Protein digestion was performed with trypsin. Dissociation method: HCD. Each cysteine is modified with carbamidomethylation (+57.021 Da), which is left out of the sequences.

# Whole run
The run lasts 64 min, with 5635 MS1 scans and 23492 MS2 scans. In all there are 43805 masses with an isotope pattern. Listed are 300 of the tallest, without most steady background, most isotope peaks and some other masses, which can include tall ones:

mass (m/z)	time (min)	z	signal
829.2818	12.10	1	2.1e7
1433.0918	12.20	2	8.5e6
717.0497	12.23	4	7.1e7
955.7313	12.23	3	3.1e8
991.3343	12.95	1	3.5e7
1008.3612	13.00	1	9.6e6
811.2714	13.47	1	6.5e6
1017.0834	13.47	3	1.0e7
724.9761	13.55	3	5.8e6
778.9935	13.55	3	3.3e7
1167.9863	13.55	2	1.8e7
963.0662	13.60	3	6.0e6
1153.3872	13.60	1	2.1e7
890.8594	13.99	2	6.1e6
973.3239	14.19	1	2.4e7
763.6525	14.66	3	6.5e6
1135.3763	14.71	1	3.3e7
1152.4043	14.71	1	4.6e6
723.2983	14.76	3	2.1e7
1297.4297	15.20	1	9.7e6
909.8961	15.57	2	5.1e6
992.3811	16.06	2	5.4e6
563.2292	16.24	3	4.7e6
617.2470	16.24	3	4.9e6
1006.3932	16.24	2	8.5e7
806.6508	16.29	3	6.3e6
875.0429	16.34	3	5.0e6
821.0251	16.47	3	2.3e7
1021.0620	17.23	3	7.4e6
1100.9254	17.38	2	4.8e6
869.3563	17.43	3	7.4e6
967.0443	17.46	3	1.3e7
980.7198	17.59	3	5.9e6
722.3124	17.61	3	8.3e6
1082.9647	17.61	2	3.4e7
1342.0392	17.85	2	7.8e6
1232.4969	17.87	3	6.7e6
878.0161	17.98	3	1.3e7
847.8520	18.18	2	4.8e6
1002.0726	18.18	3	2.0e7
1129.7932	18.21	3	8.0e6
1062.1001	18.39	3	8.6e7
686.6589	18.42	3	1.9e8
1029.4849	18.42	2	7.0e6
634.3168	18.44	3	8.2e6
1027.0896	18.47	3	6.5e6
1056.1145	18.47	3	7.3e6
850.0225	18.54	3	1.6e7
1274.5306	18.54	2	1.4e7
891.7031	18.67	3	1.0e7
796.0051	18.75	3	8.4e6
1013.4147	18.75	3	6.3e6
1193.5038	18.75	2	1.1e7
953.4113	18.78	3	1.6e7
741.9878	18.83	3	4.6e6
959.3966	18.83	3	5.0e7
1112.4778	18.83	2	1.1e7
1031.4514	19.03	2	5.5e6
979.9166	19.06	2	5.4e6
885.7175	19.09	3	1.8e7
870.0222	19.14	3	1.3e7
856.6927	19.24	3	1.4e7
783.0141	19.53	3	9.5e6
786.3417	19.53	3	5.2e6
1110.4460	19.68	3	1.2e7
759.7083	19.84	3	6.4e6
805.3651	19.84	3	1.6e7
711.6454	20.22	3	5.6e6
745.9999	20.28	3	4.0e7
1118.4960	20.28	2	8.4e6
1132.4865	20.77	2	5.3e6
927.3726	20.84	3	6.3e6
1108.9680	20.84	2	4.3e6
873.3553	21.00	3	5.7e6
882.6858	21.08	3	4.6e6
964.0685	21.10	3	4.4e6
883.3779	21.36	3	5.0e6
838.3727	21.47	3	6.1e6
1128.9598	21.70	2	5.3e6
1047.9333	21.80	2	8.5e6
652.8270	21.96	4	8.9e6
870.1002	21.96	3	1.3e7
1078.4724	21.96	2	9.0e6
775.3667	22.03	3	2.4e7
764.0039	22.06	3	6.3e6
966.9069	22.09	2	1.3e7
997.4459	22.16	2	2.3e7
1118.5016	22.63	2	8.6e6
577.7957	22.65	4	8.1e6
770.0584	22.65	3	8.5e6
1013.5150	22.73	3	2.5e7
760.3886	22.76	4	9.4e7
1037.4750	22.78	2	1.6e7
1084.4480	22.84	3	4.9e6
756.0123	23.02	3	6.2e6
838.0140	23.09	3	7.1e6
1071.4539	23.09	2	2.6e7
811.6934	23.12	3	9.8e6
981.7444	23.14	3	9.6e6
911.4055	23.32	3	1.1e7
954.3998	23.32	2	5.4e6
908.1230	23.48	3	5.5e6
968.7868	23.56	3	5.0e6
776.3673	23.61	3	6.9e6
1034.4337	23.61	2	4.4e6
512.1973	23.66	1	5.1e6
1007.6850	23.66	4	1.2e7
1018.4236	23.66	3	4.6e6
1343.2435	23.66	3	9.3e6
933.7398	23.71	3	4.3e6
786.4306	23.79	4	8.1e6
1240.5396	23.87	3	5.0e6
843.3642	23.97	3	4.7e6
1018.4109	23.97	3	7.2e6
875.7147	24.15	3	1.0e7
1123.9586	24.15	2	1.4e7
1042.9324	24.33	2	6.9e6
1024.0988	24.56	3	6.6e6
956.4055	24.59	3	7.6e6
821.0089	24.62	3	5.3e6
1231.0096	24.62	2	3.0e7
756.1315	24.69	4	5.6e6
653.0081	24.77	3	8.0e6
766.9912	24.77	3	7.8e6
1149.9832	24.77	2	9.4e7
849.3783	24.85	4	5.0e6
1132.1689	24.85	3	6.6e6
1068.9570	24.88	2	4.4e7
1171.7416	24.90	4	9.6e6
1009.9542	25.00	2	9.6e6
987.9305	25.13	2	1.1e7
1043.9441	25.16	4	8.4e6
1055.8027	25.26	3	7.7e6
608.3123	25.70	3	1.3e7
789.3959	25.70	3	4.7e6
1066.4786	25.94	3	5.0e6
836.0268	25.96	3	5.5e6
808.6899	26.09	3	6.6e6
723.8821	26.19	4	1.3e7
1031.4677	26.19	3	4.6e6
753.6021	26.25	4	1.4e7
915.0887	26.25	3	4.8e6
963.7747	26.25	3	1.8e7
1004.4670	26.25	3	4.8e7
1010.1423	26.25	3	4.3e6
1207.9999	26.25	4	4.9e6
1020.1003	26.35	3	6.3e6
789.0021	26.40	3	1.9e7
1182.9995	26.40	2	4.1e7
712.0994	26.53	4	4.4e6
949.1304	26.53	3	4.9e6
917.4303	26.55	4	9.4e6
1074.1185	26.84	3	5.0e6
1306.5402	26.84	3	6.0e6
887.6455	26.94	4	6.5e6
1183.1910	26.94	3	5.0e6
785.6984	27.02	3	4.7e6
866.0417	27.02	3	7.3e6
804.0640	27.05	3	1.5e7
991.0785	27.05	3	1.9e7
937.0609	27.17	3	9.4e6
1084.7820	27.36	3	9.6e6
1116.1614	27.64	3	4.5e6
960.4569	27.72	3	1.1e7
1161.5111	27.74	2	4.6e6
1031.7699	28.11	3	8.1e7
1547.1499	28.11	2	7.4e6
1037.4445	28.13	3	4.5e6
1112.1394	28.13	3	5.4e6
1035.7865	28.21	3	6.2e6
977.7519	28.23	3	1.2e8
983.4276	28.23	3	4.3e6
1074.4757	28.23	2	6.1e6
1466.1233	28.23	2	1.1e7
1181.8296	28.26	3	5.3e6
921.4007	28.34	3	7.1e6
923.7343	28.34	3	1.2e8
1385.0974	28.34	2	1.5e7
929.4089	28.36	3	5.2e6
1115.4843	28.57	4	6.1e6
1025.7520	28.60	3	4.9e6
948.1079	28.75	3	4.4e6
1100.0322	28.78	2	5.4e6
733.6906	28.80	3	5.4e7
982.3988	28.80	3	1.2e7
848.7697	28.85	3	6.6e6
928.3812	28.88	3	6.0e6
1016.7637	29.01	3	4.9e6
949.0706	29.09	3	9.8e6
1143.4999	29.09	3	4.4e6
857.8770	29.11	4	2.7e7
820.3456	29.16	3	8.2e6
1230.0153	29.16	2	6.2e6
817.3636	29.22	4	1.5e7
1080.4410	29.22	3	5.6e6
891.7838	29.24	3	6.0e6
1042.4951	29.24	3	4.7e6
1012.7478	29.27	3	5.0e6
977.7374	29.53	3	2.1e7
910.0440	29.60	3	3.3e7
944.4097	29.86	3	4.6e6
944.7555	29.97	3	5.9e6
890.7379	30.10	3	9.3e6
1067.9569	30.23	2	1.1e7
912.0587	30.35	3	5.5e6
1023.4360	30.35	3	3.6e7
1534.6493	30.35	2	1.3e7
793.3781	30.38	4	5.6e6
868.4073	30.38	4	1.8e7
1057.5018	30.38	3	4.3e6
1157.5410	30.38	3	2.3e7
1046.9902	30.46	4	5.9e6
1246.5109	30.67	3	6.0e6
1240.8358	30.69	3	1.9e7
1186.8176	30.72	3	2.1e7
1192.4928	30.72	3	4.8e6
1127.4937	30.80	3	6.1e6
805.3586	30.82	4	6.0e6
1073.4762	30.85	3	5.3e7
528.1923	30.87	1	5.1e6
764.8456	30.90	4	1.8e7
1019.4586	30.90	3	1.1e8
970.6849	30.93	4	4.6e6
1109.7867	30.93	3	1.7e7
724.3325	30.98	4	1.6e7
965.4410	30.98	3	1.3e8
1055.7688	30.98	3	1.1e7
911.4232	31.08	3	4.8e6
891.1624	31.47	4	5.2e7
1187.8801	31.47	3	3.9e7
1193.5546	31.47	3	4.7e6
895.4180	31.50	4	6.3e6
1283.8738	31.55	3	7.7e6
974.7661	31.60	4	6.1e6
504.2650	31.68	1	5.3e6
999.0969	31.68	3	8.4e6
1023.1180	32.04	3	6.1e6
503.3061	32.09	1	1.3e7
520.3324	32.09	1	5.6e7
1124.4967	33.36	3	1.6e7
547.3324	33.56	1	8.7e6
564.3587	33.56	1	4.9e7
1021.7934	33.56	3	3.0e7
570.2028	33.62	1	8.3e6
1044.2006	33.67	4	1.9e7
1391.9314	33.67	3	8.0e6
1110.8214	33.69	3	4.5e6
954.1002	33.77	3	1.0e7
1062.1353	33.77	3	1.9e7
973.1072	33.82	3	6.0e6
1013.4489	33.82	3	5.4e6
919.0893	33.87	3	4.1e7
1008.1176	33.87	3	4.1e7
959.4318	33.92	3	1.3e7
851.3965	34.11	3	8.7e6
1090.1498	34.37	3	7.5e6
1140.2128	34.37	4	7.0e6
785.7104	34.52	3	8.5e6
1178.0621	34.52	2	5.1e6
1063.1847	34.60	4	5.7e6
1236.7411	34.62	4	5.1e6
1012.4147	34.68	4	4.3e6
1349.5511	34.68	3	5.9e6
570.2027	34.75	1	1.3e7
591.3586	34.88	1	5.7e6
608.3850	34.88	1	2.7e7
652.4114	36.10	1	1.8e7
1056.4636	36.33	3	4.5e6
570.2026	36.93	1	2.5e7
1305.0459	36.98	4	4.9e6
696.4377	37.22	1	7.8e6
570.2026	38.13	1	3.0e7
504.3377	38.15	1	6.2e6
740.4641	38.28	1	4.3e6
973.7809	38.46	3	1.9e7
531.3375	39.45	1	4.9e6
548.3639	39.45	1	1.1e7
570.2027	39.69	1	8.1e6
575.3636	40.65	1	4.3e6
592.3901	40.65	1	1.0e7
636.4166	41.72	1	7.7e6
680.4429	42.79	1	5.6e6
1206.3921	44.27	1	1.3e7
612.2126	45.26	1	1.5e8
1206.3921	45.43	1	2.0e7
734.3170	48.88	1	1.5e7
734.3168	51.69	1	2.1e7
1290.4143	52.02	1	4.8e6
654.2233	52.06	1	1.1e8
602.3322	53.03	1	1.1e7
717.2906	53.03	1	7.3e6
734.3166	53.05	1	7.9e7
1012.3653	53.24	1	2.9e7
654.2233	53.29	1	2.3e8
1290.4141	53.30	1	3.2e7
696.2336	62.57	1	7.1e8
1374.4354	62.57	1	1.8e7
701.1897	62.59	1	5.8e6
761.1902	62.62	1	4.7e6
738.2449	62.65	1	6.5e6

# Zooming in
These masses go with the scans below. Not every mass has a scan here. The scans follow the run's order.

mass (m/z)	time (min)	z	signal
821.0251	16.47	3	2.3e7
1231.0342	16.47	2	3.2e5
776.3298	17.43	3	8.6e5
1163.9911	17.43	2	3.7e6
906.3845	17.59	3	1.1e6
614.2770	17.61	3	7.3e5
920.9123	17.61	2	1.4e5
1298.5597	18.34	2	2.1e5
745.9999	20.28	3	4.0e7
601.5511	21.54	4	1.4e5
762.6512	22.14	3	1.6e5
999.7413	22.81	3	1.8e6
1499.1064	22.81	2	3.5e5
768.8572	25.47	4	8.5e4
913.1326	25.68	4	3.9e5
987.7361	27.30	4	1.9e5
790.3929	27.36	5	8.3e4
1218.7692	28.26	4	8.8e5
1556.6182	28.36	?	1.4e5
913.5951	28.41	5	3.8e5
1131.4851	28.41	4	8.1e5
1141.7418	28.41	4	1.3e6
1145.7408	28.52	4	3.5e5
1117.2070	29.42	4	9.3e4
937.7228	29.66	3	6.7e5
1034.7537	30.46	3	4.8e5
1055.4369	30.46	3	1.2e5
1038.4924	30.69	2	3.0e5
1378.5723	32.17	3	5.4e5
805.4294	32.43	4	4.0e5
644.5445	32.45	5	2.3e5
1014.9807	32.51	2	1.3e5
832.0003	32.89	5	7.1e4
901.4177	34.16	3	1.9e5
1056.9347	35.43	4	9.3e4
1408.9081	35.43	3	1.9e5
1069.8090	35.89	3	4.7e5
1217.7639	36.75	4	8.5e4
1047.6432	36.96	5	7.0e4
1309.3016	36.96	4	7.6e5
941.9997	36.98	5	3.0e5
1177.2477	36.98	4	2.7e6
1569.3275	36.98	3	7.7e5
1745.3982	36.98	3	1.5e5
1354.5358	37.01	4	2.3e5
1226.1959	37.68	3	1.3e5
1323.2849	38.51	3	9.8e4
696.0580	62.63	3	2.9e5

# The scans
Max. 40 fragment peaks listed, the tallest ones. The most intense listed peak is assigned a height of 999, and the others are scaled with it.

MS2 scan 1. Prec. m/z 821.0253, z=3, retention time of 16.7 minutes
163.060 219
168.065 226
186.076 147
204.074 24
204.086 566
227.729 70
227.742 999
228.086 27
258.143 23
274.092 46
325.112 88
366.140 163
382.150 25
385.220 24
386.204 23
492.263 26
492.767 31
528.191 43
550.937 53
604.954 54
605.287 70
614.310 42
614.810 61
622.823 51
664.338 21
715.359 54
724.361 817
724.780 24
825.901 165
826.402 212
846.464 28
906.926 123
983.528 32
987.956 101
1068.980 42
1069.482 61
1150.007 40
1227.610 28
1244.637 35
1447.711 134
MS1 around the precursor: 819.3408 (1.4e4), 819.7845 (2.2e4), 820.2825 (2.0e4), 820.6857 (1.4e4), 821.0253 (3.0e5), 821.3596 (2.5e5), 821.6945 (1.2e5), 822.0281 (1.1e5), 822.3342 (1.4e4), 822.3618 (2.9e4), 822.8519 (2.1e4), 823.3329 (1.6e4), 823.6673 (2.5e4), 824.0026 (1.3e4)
Ion assignments: 846.46 -> y_7, 983.53 -> y_8 +H, 492.26 -> y_8++, 258.14 -> y_2-NH3, 385.22 -> y_3-H2O, 386.20 -> y_3-NH3, 382.15 -> b_3-NH3, 168.07 -> oxonium HexNAc-2H2O, 186.08 -> oxonium HexNAc-H2O, 204.09 -> oxonium HexNAc, 366.14 -> oxonium HexHexNAc, 528.19 -> oxonium Hex2HexNAc, 550.94 -> Y2+++, 604.95 -> Y3+++, 622.82 -> Y0++, 724.36 -> Y1++, 825.90 -> Y2++, 906.93 -> Y3++, 987.96 -> Y4++, 1068.98 -> Y5++, 1244.64 -> Y0, 1447.71 -> Y1, 492.77 -> y_8++ isotope, 605.29 -> Y3+++ isotope, 826.40 -> Y2++ isotope, 1069.48 -> Y5++ isotope
Possible sequences:
1. FN[+1216.4229]HTQTIQQK (prob. 90%)

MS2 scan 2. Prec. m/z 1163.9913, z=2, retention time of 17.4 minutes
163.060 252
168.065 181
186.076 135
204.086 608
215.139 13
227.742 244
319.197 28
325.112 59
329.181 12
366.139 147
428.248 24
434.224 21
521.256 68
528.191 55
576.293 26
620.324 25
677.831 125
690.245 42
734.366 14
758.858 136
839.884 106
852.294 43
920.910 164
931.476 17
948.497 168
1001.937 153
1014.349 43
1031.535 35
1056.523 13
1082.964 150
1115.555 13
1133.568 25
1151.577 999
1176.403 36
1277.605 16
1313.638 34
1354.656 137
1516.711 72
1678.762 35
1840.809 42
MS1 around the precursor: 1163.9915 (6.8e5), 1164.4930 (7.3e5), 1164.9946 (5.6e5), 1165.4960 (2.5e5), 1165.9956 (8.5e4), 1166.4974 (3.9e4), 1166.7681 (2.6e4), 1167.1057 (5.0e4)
Ion assignments: 319.20 -> y_3 +ATK, 434.22 -> y_4 +D, 521.26 -> y_5 +S, 620.32 -> y_6 +V, 734.37 -> y_7 +N, 215.14 -> b_2 +IT, 329.18 -> b_3 +N, 428.25 -> b_4 +V, 168.07 -> oxonium HexNAc-2H2O, 186.08 -> oxonium HexNAc-H2O, 204.09 -> oxonium HexNAc, 366.14 -> oxonium HexHexNAc, 528.19 -> oxonium Hex2HexNAc, 576.29 -> Y1++, 677.83 -> Y2++, 758.86 -> Y3++, 839.88 -> Y4++, 920.91 -> Y5++, 948.50 -> Y0, 1151.58 -> Y1, 1354.66 -> Y2, 1516.71 -> Y3, 1678.76 -> Y4, 1840.81 -> Y5
Possible sequences:
1. ITN[+1378.4757]VSDATK (prob. 90%)

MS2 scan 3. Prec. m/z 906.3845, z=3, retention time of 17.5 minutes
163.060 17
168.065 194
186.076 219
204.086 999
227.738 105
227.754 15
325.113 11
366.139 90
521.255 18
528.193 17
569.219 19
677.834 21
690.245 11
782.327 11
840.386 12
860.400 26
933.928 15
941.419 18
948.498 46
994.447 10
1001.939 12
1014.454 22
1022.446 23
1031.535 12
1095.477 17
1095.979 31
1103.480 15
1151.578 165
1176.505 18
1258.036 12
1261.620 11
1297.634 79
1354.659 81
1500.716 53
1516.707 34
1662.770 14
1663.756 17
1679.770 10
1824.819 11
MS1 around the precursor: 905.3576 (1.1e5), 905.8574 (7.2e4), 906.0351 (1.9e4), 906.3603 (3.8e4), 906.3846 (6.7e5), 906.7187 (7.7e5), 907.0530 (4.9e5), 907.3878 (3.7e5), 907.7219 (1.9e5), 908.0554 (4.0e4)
Ion assignments: no ion series assigned
Possible sequences: no confident match

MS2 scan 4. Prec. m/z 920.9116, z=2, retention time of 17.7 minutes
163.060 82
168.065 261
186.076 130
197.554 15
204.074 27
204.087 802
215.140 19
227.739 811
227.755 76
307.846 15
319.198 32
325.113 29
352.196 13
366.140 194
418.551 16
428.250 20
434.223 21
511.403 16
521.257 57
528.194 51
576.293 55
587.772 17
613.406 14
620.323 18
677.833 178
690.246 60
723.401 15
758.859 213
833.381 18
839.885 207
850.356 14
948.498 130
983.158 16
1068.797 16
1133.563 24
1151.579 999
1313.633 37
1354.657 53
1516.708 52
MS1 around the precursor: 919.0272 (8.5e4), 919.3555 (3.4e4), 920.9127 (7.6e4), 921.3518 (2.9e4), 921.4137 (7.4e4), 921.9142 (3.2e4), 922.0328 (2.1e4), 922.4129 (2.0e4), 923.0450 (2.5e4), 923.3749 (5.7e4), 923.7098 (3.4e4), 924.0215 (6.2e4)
Ion assignments: 319.20 -> y_3 +ATK, 434.22 -> y_4 +D, 521.26 -> y_5 +S, 620.32 -> y_6 +V, 215.14 -> b_2 +IT, 428.25 -> b_4 +NV, 168.07 -> oxonium HexNAc-2H2O, 186.08 -> oxonium HexNAc-H2O, 204.09 -> oxonium HexNAc, 366.14 -> oxonium HexHexNAc, 528.19 -> oxonium Hex2HexNAc, 576.29 -> Y1++, 677.83 -> Y2++, 758.86 -> Y3++, 839.89 -> Y4++, 948.50 -> Y0, 1151.58 -> Y1, 1354.66 -> Y2, 1516.71 -> Y3
Possible sequences:
1. ITN[+892.3172]VSDATK (prob. 90%)

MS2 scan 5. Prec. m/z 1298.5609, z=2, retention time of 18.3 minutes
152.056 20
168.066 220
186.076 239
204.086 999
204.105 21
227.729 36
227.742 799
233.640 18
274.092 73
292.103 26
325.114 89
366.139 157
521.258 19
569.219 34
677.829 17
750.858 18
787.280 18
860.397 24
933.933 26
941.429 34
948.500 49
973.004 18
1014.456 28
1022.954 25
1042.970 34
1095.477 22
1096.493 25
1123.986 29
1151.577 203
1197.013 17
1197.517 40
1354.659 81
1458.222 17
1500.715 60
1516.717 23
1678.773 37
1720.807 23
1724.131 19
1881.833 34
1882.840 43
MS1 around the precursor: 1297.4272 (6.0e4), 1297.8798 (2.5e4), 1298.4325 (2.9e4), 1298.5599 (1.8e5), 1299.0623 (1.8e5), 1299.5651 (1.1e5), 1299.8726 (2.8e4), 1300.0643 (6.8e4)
Ion assignments: no ion series assigned
Possible sequences: unassigned

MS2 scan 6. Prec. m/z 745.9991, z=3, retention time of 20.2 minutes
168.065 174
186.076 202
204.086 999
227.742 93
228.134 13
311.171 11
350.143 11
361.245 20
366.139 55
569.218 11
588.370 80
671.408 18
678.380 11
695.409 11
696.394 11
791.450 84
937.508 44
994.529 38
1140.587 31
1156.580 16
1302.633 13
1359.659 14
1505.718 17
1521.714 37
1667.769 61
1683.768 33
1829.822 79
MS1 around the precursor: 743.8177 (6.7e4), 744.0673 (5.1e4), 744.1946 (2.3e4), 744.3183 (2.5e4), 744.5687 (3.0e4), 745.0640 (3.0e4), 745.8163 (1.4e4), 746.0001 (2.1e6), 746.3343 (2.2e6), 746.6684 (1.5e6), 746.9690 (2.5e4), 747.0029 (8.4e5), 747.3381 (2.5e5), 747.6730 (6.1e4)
Ion assignments: no ion series assigned
Possible sequences: unassigned

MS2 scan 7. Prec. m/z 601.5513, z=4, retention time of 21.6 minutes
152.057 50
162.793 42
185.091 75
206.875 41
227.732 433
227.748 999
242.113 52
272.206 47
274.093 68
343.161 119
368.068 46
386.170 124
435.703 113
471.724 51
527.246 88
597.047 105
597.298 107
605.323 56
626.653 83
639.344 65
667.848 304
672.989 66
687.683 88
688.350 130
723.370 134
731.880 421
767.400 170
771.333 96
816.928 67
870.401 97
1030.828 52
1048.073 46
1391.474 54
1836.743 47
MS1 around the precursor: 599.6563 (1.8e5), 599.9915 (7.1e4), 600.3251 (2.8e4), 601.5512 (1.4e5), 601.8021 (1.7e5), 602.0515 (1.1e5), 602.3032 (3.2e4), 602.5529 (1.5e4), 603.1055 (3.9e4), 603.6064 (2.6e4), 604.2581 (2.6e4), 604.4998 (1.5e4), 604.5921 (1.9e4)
Ion assignments: 639.34 -> y_11++, 667.85 -> y_12++ +G, 731.88 -> y_13++ +Q, 767.40 -> y_14++ +A, 816.93 -> y_15++ +V, 687.68 -> y_19+++, 185.09 -> b_2 +SP, 242.11 -> b_3 +G, 343.16 -> b_4 +T, 527.25 -> b_6 +PS, 771.33 -> b_8 +PM[+15.9949], 870.40 -> b_9 +V, 723.37 -> y_13-NH3++, 597.05 -> p-H2O++++, 597.30 -> p-NH3++++
Possible sequences:
1. SPGTPSPM[+15.9949]VAQGTQTPHRPSTPR (prob. 90%)

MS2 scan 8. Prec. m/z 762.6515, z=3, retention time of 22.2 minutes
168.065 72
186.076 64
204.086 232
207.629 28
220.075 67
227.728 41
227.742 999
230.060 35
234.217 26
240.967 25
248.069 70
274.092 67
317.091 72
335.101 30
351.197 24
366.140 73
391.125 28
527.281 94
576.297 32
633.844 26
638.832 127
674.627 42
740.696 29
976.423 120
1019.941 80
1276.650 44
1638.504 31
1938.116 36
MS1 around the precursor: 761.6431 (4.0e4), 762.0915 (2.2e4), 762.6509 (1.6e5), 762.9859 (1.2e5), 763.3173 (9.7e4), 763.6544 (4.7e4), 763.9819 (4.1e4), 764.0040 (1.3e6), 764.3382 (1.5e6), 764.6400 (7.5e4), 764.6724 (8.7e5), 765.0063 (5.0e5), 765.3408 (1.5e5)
Ion assignments: 527.28 -> y_5, 976.42 -> y_19++, 1019.94 -> y_20++ +S, 248.07 -> b_2 +CS, 335.10 -> b_3 +S, 230.06 -> b_2-H2O, 317.09 -> b_3-H2O, 220.08 -> a_2
Possible sequences:
1. CSSPVDMDHSNAEGGQSPGPEK (prob. 60%)
2. anything else (prob. 40%)

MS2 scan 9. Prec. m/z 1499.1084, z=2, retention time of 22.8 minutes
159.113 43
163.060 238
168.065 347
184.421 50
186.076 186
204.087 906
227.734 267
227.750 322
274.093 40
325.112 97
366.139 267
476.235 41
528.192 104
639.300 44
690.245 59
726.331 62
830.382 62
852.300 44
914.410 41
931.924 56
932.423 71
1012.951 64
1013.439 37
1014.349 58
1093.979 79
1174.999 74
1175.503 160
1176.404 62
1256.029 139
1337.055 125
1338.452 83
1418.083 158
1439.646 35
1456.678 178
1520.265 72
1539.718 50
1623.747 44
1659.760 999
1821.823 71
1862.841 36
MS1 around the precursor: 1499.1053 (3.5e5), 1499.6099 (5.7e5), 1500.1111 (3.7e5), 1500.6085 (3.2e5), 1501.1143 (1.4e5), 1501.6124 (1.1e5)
Ion assignments: 476.24 -> y_4, 639.30 -> y_5 +Y, 726.33 -> y_6 +S, 914.41 -> y_8 +ST, 159.11 -> a_2, 168.07 -> oxonium HexNAc-2H2O, 186.08 -> oxonium HexNAc-H2O, 204.09 -> oxonium HexNAc, 366.14 -> oxonium HexHexNAc, 528.19 -> oxonium Hex2HexNAc, 830.38 -> Y1++, 931.92 -> Y2++, 1012.95 -> Y3++, 1093.98 -> Y4++, 1175.00 -> Y5++, 1456.68 -> Y0, 1659.76 -> Y1, 1862.84 -> Y2, 932.42 -> Y2++ isotope, 1175.50 -> Y5++ isotope
Possible sequences:
1. SVLEN[+1540.5285]STSYEEAK (prob. 90%)

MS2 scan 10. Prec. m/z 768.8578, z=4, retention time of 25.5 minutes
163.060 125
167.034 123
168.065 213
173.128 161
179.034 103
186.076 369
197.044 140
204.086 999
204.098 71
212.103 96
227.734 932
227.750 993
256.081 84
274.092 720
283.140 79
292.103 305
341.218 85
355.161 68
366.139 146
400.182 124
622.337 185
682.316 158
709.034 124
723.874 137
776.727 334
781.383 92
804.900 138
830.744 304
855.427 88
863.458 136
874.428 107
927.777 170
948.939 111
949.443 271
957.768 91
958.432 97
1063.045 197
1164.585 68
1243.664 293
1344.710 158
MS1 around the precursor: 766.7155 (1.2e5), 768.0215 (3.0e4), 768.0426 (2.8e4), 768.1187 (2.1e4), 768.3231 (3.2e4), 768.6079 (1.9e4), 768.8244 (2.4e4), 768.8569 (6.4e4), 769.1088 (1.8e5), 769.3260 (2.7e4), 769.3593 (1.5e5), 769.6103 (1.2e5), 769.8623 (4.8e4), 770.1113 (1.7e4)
Ion assignments: no ion series assigned
Possible sequences: not identified

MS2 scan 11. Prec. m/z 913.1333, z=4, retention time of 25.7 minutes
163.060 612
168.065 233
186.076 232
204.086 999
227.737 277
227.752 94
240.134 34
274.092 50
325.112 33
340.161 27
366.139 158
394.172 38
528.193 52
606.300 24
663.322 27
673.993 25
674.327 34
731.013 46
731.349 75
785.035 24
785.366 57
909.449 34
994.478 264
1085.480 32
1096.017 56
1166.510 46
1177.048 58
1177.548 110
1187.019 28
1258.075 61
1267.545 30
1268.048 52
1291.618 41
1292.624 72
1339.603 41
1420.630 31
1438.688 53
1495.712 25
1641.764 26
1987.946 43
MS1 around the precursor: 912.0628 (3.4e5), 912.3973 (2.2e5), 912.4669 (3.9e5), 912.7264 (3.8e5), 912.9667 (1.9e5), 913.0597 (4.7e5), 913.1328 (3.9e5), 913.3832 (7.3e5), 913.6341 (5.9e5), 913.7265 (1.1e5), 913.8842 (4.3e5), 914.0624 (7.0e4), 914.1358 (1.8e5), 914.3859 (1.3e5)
Ion assignments: no ion series assigned
Possible sequences: not identified

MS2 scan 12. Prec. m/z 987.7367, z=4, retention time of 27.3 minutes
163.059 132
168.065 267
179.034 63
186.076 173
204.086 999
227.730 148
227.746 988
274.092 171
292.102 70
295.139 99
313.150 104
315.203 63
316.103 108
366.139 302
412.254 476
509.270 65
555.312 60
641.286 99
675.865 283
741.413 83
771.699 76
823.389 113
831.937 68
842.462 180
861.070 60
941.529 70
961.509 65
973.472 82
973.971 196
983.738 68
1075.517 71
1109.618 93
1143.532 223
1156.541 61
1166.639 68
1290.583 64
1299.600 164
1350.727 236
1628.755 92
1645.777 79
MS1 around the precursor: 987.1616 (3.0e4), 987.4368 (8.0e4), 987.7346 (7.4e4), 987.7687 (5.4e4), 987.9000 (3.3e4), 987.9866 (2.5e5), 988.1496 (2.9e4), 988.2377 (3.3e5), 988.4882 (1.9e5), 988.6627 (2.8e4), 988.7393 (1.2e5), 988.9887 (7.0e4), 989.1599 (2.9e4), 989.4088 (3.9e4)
Ion assignments: 315.20 -> y_3 +PAK, 412.25 -> y_4 +P, 741.41 -> y_7 +SLE, 842.46 -> y_8 +T, 941.53 -> y_9 +V, 1109.62 -> y_11 +PA, 555.31 -> y_11++, 1166.64 -> y_12 +G, 1350.73 -> y_14 +PS, 675.87 -> y_14++, 831.94 -> y_17++ +PSQ, 1645.78 -> b_13, 823.39 -> b_13++, 1143.53 -> b_20++, 1299.60 -> b_23++ +PSQ, 1628.76 -> b_13-NH3, 295.14 -> int. PSQ-H2O, 313.15 -> int. PSQ, 509.27 -> int. PSGPAV
Possible sequences:
1. QVQHQQQQQQQQQPGQGTAEPSQPSGPAVTSLEPPAK (prob. 90%)

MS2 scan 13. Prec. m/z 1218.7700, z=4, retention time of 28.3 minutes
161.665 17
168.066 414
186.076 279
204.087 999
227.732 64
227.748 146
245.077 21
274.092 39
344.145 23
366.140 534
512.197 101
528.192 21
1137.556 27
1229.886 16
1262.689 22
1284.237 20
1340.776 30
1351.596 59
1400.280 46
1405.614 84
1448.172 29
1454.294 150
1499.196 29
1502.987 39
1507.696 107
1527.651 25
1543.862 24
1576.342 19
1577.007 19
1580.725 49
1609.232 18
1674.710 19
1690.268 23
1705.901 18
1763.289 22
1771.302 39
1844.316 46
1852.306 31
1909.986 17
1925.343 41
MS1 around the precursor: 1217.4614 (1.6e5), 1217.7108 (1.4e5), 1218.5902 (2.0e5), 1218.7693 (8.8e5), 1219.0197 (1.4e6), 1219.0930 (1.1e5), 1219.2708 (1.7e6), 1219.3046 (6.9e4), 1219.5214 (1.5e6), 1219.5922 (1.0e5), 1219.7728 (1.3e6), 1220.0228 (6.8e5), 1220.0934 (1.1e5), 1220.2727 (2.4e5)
Ion assignments: no ion series assigned
Possible sequences: not identified

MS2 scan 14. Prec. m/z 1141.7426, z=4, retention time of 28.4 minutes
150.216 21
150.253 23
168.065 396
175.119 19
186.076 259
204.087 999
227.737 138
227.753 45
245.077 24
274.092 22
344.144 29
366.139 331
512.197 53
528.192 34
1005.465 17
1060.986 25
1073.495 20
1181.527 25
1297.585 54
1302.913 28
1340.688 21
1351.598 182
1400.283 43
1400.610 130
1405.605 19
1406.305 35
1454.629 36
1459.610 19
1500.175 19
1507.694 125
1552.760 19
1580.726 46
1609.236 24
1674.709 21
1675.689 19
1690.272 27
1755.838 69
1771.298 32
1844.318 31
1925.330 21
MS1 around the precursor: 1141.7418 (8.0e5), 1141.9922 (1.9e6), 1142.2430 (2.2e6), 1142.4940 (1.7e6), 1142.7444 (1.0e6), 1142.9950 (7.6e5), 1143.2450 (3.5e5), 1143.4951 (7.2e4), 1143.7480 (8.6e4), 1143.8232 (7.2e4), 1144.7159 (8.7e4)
Ion assignments: 175.12 -> y_1 +R, 1060.99 -> y_18++, 245.08 -> b_2 +ED, 344.14 -> b_3 +V, 1459.61 -> b_12, 1674.71 -> b_14 +SQ, 168.07 -> oxonium HexNAc-2H2O, 186.08 -> oxonium HexNAc-H2O, 204.09 -> oxonium HexNAc, 366.14 -> oxonium HexHexNAc, 512.20 -> oxonium HexHexNAcFuc, 528.19 -> oxonium Hex2HexNAc, 1005.47 -> Y1+++, 1507.69 -> Y1++, 1580.73 -> Y1+Fuc++, 1609.24 -> Y2++, 1690.27 -> Y3++, 1771.30 -> Y4++
Possible sequences:
1. EDVVFTCQVEHDSQPAITENHTVR with an N-glycan of about 1753 Da, composition not settled (prob. 90%)

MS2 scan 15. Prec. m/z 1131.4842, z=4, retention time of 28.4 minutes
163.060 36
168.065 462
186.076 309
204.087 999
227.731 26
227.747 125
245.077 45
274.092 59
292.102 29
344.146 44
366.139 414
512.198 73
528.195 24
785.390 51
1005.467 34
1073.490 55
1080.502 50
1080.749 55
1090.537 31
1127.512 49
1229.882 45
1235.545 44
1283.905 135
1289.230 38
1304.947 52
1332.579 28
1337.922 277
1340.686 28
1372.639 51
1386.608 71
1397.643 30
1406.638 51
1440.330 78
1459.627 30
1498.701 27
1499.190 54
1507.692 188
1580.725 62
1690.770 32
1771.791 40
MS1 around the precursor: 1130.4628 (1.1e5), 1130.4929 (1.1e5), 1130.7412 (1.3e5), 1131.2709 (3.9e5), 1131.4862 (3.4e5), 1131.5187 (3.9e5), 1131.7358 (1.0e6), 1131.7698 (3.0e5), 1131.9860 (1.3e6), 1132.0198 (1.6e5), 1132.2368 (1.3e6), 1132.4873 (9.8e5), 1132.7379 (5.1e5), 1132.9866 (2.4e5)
Ion assignments: no ion series assigned
Possible sequences: unknown

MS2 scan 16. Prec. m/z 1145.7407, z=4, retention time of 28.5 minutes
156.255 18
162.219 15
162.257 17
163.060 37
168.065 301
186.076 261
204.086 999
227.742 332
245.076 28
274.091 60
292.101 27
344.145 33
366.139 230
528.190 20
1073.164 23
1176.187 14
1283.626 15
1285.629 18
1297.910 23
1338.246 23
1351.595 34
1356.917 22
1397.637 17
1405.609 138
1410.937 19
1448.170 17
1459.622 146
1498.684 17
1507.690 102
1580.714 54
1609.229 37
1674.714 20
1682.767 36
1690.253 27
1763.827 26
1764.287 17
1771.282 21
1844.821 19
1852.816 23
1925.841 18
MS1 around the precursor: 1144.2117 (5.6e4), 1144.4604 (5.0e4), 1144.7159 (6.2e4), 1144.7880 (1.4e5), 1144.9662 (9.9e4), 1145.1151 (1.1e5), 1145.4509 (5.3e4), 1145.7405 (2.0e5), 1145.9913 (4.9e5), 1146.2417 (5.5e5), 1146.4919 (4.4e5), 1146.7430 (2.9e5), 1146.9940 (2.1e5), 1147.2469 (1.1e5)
Ion assignments: no ion series assigned
Possible sequences: no peptide assigned

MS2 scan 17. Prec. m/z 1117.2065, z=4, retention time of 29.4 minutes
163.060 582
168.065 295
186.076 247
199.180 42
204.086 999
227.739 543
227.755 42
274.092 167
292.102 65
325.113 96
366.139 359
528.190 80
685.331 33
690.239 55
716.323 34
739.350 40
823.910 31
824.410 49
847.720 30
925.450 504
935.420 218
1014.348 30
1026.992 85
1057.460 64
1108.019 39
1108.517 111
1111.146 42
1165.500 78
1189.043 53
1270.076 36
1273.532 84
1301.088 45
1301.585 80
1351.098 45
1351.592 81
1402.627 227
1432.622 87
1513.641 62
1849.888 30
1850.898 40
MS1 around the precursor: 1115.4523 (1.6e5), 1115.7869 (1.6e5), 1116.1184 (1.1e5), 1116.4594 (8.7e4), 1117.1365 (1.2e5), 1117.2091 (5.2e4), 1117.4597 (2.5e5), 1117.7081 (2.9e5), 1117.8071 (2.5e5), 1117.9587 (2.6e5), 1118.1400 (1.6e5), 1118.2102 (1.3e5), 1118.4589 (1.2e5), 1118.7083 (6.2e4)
Ion assignments: no ion series assigned
Possible sequences: not identified

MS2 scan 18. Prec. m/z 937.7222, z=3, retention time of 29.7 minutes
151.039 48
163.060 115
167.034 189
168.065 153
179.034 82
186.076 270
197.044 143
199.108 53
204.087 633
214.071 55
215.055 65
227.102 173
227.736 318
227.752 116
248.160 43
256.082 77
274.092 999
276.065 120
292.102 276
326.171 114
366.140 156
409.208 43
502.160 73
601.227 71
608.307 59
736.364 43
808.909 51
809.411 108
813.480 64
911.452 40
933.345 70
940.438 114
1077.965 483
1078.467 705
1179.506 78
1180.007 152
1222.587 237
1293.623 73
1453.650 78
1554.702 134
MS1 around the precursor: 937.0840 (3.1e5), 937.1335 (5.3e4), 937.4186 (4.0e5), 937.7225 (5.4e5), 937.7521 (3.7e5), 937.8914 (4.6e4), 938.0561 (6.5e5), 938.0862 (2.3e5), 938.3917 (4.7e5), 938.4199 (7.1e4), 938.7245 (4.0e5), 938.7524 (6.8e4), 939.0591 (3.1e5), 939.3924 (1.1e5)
Ion assignments: 248.16 -> y_2 +TK, 608.31 -> y_5 +CSI, 736.36 -> y_6 +Q, 1222.59 -> y_10, 1293.62 -> y_11 +A, 1453.65 -> y_12 +C, 1554.70 -> y_13 +T, 940.44 -> y_16++ +PEV, 276.07 -> b_2 +DC, 502.16 -> b_4 +PE, 601.23 -> b_5 +V, 933.35 -> b_8 +TCA, 168.07 -> oxonium HexNAc-2H2O, 186.08 -> oxonium HexNAc-H2O, 204.09 -> oxonium HexNAc, 274.09 -> oxonium NeuAc-H2O, 292.10 -> oxonium NeuAc, 366.14 -> oxonium HexHexNAc, 1077.97 -> Y0++, 1179.51 -> Y1++, 199.11 -> int. PE-CO, 227.10 -> int. PE, 326.17 -> int. PEV, 1078.47 -> Y0++ isotope, 1180.01 -> Y1++ isotope
Possible sequences:
1. DCPEVTCAPNQFQCSITK + O-linked sugar of composition HexNAc1Hex1NeuAc1 (+656.228 Da) (site open) (prob. 90%)

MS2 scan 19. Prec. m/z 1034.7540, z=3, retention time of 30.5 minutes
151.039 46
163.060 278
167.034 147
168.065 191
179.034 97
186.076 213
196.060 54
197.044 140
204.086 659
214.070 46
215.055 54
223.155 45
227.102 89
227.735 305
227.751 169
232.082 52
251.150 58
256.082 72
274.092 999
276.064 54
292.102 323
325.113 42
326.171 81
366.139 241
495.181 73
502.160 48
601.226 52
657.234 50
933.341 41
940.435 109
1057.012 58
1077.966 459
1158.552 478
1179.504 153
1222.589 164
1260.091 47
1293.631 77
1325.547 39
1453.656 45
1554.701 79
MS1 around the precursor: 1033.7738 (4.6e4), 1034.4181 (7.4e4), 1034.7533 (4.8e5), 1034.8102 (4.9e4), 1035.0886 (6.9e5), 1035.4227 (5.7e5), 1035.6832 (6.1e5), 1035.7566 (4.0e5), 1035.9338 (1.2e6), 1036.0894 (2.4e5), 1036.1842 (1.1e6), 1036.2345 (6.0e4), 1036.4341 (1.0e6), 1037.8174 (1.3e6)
Ion assignments: no ion series assigned
Possible sequences: unassigned

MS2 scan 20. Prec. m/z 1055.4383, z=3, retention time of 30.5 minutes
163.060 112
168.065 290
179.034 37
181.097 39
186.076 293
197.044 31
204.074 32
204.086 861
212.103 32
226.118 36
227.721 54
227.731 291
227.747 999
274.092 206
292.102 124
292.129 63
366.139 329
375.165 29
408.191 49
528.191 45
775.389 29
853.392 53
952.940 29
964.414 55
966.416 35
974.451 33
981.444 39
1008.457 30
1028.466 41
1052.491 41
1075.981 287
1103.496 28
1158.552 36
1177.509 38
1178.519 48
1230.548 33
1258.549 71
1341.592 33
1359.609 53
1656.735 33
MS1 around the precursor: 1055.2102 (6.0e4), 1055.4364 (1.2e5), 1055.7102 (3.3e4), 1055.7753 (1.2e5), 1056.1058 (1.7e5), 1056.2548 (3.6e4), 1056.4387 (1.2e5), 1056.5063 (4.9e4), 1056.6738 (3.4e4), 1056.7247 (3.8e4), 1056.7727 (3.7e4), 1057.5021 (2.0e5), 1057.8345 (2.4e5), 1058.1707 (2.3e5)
Ion assignments: 408.19 -> y_3 +CTK, 1341.59 -> y_12, 1656.74 -> y_15 +TVD, 292.13 -> b_2 +YQ, 1008.46 -> b_9, 375.17 -> b_3-H2O, 168.07 -> oxonium HexNAc-2H2O, 186.08 -> oxonium HexNAc-H2O, 204.09 -> oxonium HexNAc, 366.14 -> oxonium HexHexNAc, 528.19 -> oxonium Hex2HexNAc, 974.45 -> Y0++, 1075.98 -> Y1++, 1177.51 -> Y2++, 1258.55 -> Y3++
Possible sequences:
1. YQTVDSSNIDGFVNCTK with an N-glycan of about 1216 Da, composition not settled (prob. 90%)

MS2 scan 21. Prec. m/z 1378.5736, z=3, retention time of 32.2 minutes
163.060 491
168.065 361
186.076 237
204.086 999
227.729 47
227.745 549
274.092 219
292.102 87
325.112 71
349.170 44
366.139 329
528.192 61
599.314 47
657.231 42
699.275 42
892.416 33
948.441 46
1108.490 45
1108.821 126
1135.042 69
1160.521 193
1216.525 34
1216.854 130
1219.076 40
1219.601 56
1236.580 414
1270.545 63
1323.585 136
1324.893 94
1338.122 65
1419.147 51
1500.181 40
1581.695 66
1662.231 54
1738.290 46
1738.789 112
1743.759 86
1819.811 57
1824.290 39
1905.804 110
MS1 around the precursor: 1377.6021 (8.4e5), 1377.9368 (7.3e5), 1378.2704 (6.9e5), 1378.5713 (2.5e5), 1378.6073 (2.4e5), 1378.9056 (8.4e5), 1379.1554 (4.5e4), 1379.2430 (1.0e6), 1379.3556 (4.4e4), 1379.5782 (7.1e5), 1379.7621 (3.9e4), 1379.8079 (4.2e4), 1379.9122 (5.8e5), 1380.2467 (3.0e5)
Ion assignments: 349.17 -> y_3 +SDK, 599.31 -> y_5 +HI, 948.44 -> y_8 +EGY, 1160.52 -> y_10 +PD, 1323.59 -> y_11 +Y, 168.07 -> oxonium HexNAc-2H2O, 186.08 -> oxonium HexNAc-H2O, 204.09 -> oxonium HexNAc, 366.14 -> oxonium HexHexNAc, 528.19 -> oxonium Hex2HexNAc, 892.42 -> Y2+++, 1135.04 -> Y0++, 1236.58 -> Y1++, 1338.12 -> Y2++, 1419.15 -> Y3++, 1500.18 -> Y4++, 699.28 -> int. PDEGYH
Possible sequences:
1. AGVNYTLQVYPDEGYHISDK carrying about 1865 Da of N-glycan of unsettled composition (prob. 90%)

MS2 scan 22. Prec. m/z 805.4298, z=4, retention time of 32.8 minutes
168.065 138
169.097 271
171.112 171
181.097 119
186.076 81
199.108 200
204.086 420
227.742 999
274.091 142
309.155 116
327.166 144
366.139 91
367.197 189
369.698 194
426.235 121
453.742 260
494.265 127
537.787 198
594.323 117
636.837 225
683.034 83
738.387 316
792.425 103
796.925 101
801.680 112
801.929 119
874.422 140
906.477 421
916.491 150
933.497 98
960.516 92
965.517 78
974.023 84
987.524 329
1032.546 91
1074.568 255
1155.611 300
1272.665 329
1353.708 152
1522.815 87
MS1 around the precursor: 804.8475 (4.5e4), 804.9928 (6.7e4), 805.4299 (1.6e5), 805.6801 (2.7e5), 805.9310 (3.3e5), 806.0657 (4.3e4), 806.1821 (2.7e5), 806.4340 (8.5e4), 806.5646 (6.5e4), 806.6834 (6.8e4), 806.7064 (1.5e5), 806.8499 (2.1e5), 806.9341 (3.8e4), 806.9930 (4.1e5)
Ion assignments: 738.39 -> y_8, 369.70 -> y_8++, 906.48 -> y_10 +PA, 453.74 -> y_10++, 1074.57 -> y_12 +PA, 537.79 -> y_12++, 1272.67 -> y_14 +PT, 636.84 -> y_14++, 933.50 -> y_20++, 1032.55 -> y_22++ +PT, 169.10 -> b_2 +AP, 916.49 -> b_10, 987.52 -> b_11 +A, 1155.61 -> b_13 +PA, 1353.71 -> b_15 +PT, 171.11 -> int. PT-CO, 181.10 -> int. PT-H2O, 199.11 -> int. PT, 309.16 -> int. GPGP, 327.17 -> int. PTQ, 367.20 -> int. PAPT, 426.24 -> int. PTQV, 594.32 -> int. PAPTQV
Possible sequences:
1. APLPPSGPAQAPAPTPAPTQVPTPAPAPASGPGPR (prob. 90%)

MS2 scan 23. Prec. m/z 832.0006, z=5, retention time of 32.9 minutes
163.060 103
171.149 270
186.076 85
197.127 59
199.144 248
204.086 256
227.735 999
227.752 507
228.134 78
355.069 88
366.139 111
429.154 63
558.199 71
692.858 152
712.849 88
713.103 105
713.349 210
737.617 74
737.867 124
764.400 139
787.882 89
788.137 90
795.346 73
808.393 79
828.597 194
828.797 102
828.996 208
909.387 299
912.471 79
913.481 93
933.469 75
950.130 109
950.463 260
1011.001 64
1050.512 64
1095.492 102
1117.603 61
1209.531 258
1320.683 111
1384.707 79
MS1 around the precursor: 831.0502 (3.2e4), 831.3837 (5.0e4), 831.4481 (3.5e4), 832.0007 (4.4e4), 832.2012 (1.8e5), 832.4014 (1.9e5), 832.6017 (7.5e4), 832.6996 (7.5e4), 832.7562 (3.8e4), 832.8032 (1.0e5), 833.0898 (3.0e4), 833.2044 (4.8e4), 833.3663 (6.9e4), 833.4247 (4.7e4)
Ion assignments: 795.35 -> y_6, 909.39 -> y_7 +N, 1095.49 -> y_9 +SV, 1209.53 -> y_10 +N, 199.14 -> b_2 +VV, 764.40 -> b_22+++, 950.13 -> b_27+++, 171.15 -> a_2, 828.60 -> p-NH3^5, 429.15 -> int. NPGC, 558.20 -> int. PGCNE, 828.80 -> p-NH3^5 isotope, 829.00 -> p-NH3^5 2nd isotope, 950.46 -> b_27+++ isotope
Possible sequences:
1. VVLNPVNAGQPLHASSHQLVDNPGCNEVNSVNCNTSWK (prob. 60%)
2. anything else (prob. 40%)

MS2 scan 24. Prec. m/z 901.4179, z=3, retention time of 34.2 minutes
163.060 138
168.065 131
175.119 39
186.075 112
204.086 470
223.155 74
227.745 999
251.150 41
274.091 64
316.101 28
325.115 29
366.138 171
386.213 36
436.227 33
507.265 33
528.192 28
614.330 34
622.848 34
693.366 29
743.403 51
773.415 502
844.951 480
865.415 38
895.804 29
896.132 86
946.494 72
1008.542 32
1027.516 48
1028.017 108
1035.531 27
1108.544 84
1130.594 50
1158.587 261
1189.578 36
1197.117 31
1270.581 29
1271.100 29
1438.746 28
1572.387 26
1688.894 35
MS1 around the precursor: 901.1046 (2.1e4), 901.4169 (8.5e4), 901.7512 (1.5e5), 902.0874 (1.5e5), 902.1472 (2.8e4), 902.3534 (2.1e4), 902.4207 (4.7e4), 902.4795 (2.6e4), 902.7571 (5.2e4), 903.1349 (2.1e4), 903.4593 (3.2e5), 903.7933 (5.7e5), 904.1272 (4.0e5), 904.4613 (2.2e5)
Ion assignments: 175.12 -> y_1 +R, 436.23 -> y_4 +GGF, 507.27 -> y_5 +A, 693.37 -> y_7 +SV, 1008.54 -> y_10 +TTL, 251.15 -> b_2 +HI, 223.16 -> a_2, 168.07 -> oxonium HexNAc-2H2O, 186.08 -> oxonium HexNAc-H2O, 204.09 -> oxonium HexNAc, 366.14 -> oxonium HexHexNAc, 528.19 -> oxonium Hex2HexNAc, 743.40 -> Y0++, 844.95 -> Y1++, 946.49 -> Y2++, 1027.52 -> Y3++, 1108.54 -> Y4++, 1189.58 -> Y5++, 1688.89 -> Y1, 1028.02 -> Y3++ isotope
Possible sequences:
1. HIN[+1216.4229]LTTLSVAGGFR (prob. 90%)

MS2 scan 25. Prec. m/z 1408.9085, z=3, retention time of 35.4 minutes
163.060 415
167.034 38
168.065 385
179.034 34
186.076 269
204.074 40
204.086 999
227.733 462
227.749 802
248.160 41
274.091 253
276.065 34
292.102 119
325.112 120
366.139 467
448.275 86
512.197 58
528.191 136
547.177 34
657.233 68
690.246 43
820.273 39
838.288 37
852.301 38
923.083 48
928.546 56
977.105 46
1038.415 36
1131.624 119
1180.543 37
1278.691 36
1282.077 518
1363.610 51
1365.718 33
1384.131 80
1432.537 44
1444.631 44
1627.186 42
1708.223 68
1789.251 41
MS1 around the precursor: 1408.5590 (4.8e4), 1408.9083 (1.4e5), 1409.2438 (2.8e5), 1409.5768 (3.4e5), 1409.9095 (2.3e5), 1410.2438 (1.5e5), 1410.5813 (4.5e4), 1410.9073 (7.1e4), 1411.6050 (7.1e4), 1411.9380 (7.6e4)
Ion assignments: 248.16 -> y_2 +TK, 448.28 -> y_4 +SL, 928.55 -> y_9, 838.29 -> b_8, 1432.54 -> b_13, 820.27 -> b_8-H2O, 168.07 -> oxonium HexNAc-2H2O, 186.08 -> oxonium HexNAc-H2O, 204.09 -> oxonium HexNAc, 366.14 -> oxonium HexHexNAc, 528.19 -> oxonium Hex2HexNAc, 1180.54 -> Y0++, 1282.08 -> Y1++, 276.07 -> int. DC
Possible sequences:
1. TDCDSSTASLCSFPVANVSLTK, glycosylated (about 1865 Da of glycan, composition uncertain) (prob. 90%)

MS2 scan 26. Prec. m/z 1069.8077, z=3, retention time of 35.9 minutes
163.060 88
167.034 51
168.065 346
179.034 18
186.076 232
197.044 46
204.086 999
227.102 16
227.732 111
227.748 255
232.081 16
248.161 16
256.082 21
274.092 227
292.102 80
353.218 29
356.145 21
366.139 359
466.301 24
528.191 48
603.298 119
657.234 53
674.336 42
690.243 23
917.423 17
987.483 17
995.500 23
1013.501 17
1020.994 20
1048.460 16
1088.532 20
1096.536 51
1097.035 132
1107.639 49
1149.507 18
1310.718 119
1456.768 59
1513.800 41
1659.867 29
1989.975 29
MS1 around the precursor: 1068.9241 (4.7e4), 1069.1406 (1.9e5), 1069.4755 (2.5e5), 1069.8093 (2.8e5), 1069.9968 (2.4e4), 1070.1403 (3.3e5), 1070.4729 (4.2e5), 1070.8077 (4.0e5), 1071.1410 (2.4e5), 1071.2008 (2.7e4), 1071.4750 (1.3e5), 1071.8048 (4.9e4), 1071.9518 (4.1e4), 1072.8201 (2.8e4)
Ion assignments: no ion series assigned
Possible sequences: unidentified

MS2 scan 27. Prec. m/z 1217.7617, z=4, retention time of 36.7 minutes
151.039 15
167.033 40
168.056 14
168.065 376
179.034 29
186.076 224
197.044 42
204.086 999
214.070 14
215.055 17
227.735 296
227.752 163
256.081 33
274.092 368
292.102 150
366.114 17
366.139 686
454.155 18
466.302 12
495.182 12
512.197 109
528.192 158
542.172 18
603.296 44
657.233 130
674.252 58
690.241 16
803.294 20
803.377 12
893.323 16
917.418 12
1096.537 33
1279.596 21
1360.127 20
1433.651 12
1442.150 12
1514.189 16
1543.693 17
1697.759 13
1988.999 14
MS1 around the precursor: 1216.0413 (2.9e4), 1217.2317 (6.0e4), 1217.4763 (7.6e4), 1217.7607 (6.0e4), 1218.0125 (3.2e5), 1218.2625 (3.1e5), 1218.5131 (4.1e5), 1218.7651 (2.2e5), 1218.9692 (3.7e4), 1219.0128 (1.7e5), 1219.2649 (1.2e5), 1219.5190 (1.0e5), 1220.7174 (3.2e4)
Ion assignments: no ion series assigned
Possible sequences: no reliable match

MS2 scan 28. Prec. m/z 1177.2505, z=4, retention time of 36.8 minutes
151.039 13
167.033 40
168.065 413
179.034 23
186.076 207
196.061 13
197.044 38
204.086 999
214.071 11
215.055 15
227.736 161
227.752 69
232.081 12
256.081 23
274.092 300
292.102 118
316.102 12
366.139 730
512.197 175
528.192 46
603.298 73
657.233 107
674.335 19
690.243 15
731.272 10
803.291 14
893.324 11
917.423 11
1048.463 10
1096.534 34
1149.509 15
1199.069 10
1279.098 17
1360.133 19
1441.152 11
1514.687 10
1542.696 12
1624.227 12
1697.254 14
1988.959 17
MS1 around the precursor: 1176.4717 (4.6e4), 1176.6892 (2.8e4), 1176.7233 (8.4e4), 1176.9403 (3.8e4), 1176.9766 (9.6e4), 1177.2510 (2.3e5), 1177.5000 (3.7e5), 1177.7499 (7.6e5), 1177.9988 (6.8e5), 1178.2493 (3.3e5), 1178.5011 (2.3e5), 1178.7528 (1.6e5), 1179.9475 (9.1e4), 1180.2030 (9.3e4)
Ion assignments: 603.30 -> y_5, 674.34 -> y_6 +A, 917.42 -> y_8 +NE, 1048.46 -> y_9 +M, 1149.51 -> y_10 +T, 168.07 -> oxonium HexNAc-2H2O, 186.08 -> oxonium HexNAc-H2O, 204.09 -> oxonium HexNAc, 274.09 -> oxonium NeuAc-H2O, 292.10 -> oxonium NeuAc, 366.14 -> oxonium HexHexNAc, 512.20 -> oxonium HexHexNAcFuc, 528.19 -> oxonium Hex2HexNAc, 657.23 -> oxonium HexHexNAcNeuAc, 1096.53 -> Y1++, 1279.10 -> Y3++, 1360.13 -> Y4++, 1441.15 -> Y5++
Possible sequences:
1. AVISLLN[+2715.9626]ETMNEAPEETK isolated at M+1 (prob. 90%)

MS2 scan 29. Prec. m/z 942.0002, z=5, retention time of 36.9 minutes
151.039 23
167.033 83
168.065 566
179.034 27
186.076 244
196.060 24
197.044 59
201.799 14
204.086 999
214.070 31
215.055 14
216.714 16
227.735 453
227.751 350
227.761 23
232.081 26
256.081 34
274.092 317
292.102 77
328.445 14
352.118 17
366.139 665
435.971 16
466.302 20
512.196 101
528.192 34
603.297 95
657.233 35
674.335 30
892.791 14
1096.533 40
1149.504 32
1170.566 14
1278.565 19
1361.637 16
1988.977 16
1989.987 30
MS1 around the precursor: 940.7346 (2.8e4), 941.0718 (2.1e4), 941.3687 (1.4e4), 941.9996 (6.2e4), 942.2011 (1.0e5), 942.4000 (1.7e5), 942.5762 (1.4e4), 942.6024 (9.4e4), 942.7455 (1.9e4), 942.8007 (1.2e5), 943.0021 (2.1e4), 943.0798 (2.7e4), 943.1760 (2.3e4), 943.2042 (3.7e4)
Ion assignments: 603.30 -> y_5, 674.34 -> y_6 +A, 1149.50 -> y_10, 1278.57 -> y_11 +E, 466.30 -> b_5-H2O, 168.07 -> oxonium HexNAc-2H2O, 186.08 -> oxonium HexNAc-H2O, 204.09 -> oxonium HexNAc, 274.09 -> oxonium NeuAc-H2O, 292.10 -> oxonium NeuAc, 366.14 -> oxonium HexHexNAc, 512.20 -> oxonium HexHexNAcFuc, 528.19 -> oxonium Hex2HexNAc, 657.23 -> oxonium HexHexNAcNeuAc, 1096.53 -> Y1++, 1988.98 -> Y0, 1989.99 -> Y0 isotope
Possible sequences:
1. AVISLLN[+2715.9626]ETMNEAPEETK isolated at M+1 (prob. 90%)

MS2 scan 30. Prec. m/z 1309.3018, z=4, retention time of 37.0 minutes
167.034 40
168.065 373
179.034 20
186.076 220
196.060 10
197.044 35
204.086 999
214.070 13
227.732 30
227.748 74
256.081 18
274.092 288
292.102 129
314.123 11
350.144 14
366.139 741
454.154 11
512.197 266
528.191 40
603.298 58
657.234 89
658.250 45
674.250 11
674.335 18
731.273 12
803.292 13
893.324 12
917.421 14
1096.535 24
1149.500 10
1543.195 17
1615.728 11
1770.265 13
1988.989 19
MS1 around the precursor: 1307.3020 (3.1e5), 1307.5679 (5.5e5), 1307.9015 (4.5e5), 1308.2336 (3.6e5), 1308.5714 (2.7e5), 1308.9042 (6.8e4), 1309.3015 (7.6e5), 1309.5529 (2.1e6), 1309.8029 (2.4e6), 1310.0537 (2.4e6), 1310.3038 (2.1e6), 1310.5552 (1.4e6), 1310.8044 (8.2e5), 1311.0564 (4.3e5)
Ion assignments: 603.30 -> y_5, 674.34 -> y_6 +A, 917.42 -> y_8 +NE, 1149.50 -> y_10 +TM, 168.07 -> oxonium HexNAc-2H2O, 186.08 -> oxonium HexNAc-H2O, 204.09 -> oxonium HexNAc, 274.09 -> oxonium NeuAc-H2O, 292.10 -> oxonium NeuAc, 366.14 -> oxonium HexHexNAc, 512.20 -> oxonium HexHexNAcFuc, 528.19 -> oxonium Hex2HexNAc, 657.23 -> oxonium HexHexNAcNeuAc, 1096.54 -> Y1++, 1988.99 -> Y0
Possible sequences:
1. AVISLLNETMNEAPEETK plus an N-glycan near 3244 Da; its composition is open, taking the precursor as the M+1 isotope peak (prob. 90%)

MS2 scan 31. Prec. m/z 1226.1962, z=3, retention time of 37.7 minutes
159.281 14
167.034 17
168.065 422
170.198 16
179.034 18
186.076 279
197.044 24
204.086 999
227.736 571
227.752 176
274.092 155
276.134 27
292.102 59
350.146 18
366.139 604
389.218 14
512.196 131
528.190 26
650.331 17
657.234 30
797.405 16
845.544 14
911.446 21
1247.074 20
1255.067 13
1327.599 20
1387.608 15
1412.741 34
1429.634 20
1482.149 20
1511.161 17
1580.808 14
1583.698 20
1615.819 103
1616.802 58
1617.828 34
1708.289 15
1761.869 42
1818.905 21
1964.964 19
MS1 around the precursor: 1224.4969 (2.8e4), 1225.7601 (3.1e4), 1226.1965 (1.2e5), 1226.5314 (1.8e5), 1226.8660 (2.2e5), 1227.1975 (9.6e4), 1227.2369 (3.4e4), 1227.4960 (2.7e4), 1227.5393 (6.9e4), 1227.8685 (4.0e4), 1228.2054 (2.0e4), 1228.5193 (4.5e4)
Ion assignments: 650.33 -> y_6, 797.41 -> y_7 +F, 911.45 -> y_8 +N, 276.13 -> b_2 +FQ, 389.22 -> b_3 +L, 168.07 -> oxonium HexNAc-2H2O, 186.08 -> oxonium HexNAc-H2O, 204.09 -> oxonium HexNAc, 274.09 -> oxonium NeuAc-H2O, 292.10 -> oxonium NeuAc, 366.14 -> oxonium HexHexNAc, 512.20 -> oxonium HexHexNAcFuc, 528.19 -> oxonium Hex2HexNAc, 657.23 -> oxonium HexHexNAcNeuAc, 1412.74 -> Y0, 1615.82 -> Y1, 1761.87 -> Y1+Fuc, 1818.91 -> Y2, 1964.96 -> Y2+Fuc
Possible sequences:
1. FQLLN[+2262.8143]FSSSELK isolated at M+1 (prob. 90%)

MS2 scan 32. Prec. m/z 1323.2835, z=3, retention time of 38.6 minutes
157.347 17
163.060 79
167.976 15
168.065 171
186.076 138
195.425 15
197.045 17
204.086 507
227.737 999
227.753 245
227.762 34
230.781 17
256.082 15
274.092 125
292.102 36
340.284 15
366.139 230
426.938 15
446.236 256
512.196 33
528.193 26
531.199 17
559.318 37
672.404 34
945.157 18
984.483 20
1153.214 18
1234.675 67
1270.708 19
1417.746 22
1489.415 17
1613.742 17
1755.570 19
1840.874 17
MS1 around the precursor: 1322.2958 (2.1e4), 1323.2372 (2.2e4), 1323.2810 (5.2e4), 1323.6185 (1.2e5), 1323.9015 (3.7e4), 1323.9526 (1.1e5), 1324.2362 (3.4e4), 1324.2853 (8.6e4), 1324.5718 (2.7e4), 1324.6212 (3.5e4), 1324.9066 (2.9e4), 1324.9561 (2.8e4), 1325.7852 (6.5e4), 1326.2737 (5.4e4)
Ion assignments: no ion series assigned
Possible sequences: not identified

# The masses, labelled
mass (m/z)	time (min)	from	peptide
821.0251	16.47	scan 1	FN[+1216.4229]HTQTIQQK
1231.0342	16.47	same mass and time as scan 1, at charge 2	FN[+1216.4229]HTQTIQQK
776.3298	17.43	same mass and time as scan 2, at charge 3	ITN[+1378.4757]VSDATK
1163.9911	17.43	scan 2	ITN[+1378.4757]VSDATK
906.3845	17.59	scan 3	unlabelled
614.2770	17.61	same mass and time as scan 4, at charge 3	ITN[+892.3172]VSDATK
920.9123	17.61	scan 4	ITN[+892.3172]VSDATK
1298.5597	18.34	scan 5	unlabelled
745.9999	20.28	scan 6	unlabelled
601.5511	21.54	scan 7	SPGTPSPM[+15.9949]VAQGTQTPHRPSTPR
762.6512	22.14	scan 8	CSSPVDMDHSNAEGGQSPGPEK (uncertain)
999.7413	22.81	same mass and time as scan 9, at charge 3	SVLEN[+1540.5285]STSYEEAK
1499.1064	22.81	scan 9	SVLEN[+1540.5285]STSYEEAK
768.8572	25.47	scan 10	unlabelled
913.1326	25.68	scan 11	unlabelled
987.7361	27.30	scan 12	QVQHQQQQQQQQQPGQGTAEPSQPSGPAVTSLEPPAK
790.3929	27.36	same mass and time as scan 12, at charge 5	QVQHQQQQQQQQQPGQGTAEPSQPSGPAVTSLEPPAK
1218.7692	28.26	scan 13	unlabelled
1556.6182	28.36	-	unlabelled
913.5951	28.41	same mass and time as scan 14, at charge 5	EDVVFTCQVEHDSQPAITENHTVR plus an N-glycan near 1753 Da; its composition is open
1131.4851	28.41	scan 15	unlabelled
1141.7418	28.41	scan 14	EDVVFTCQVEHDSQPAITENHTVR with an N-glycan of about 1753 Da, composition not settled
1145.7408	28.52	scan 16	unlabelled
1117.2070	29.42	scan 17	unlabelled
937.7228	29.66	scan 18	DCPEVTCAPNQFQCSITK, carrying O-linked sugar of composition HexNAc1Hex1NeuAc1 (+656.228 Da) at an undetermined site
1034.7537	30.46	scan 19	unlabelled
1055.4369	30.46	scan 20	YQTVDSSNIDGFVNCTK with an N-glycan of about 1216 Da, composition not settled
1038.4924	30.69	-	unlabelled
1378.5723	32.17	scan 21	AGVNYTLQVYPDEGYHISDK carrying about 1865 Da of N-glycan of unsettled composition
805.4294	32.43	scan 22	APLPPSGPAQAPAPTPAPTQVPTPAPAPASGPGPR
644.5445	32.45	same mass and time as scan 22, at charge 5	APLPPSGPAQAPAPTPAPTQVPTPAPAPASGPGPR
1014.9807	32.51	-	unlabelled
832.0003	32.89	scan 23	VVLNPVNAGQPLHASSHQLVDNPGCNEVNSVNCNTSWK (uncertain)
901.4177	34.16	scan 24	HIN[+1216.4229]LTTLSVAGGFR
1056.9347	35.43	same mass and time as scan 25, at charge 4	TDCDSSTASLCSFPVANVSLTK carrying about 1865 Da of N-glycan of unsettled composition
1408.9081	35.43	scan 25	TDCDSSTASLCSFPVANVSLTK, glycosylated (about 1865 Da of glycan, composition uncertain)
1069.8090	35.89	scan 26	unlabelled
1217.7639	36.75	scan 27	unlabelled
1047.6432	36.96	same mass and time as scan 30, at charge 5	AVISLLNETMNEAPEETK carrying about 3244 Da of N-glycan of unsettled composition, taking the precursor as the M+1 isotope peak
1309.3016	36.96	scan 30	AVISLLNETMNEAPEETK carrying about 3244 Da of N-glycan of unsettled composition, taking the precursor as the M+1 isotope peak
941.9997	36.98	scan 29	AVISLLN[+2715.9626]ETMNEAPEETK isolated at M+1
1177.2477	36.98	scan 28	AVISLLN[+2715.9626]ETMNEAPEETK isolated at M+1
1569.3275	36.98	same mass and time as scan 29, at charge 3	AVISLLN[+2715.9626]ETMNEAPEETK isolated at M+1
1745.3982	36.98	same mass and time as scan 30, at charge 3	AVISLLNETMNEAPEETK plus an N-glycan near 3244 Da; its composition is open, taking the precursor as the M+1 isotope peak
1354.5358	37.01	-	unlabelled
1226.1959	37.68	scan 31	FQLLN[+2262.8143]FSSSELK isolated at M+1
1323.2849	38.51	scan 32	unlabelled
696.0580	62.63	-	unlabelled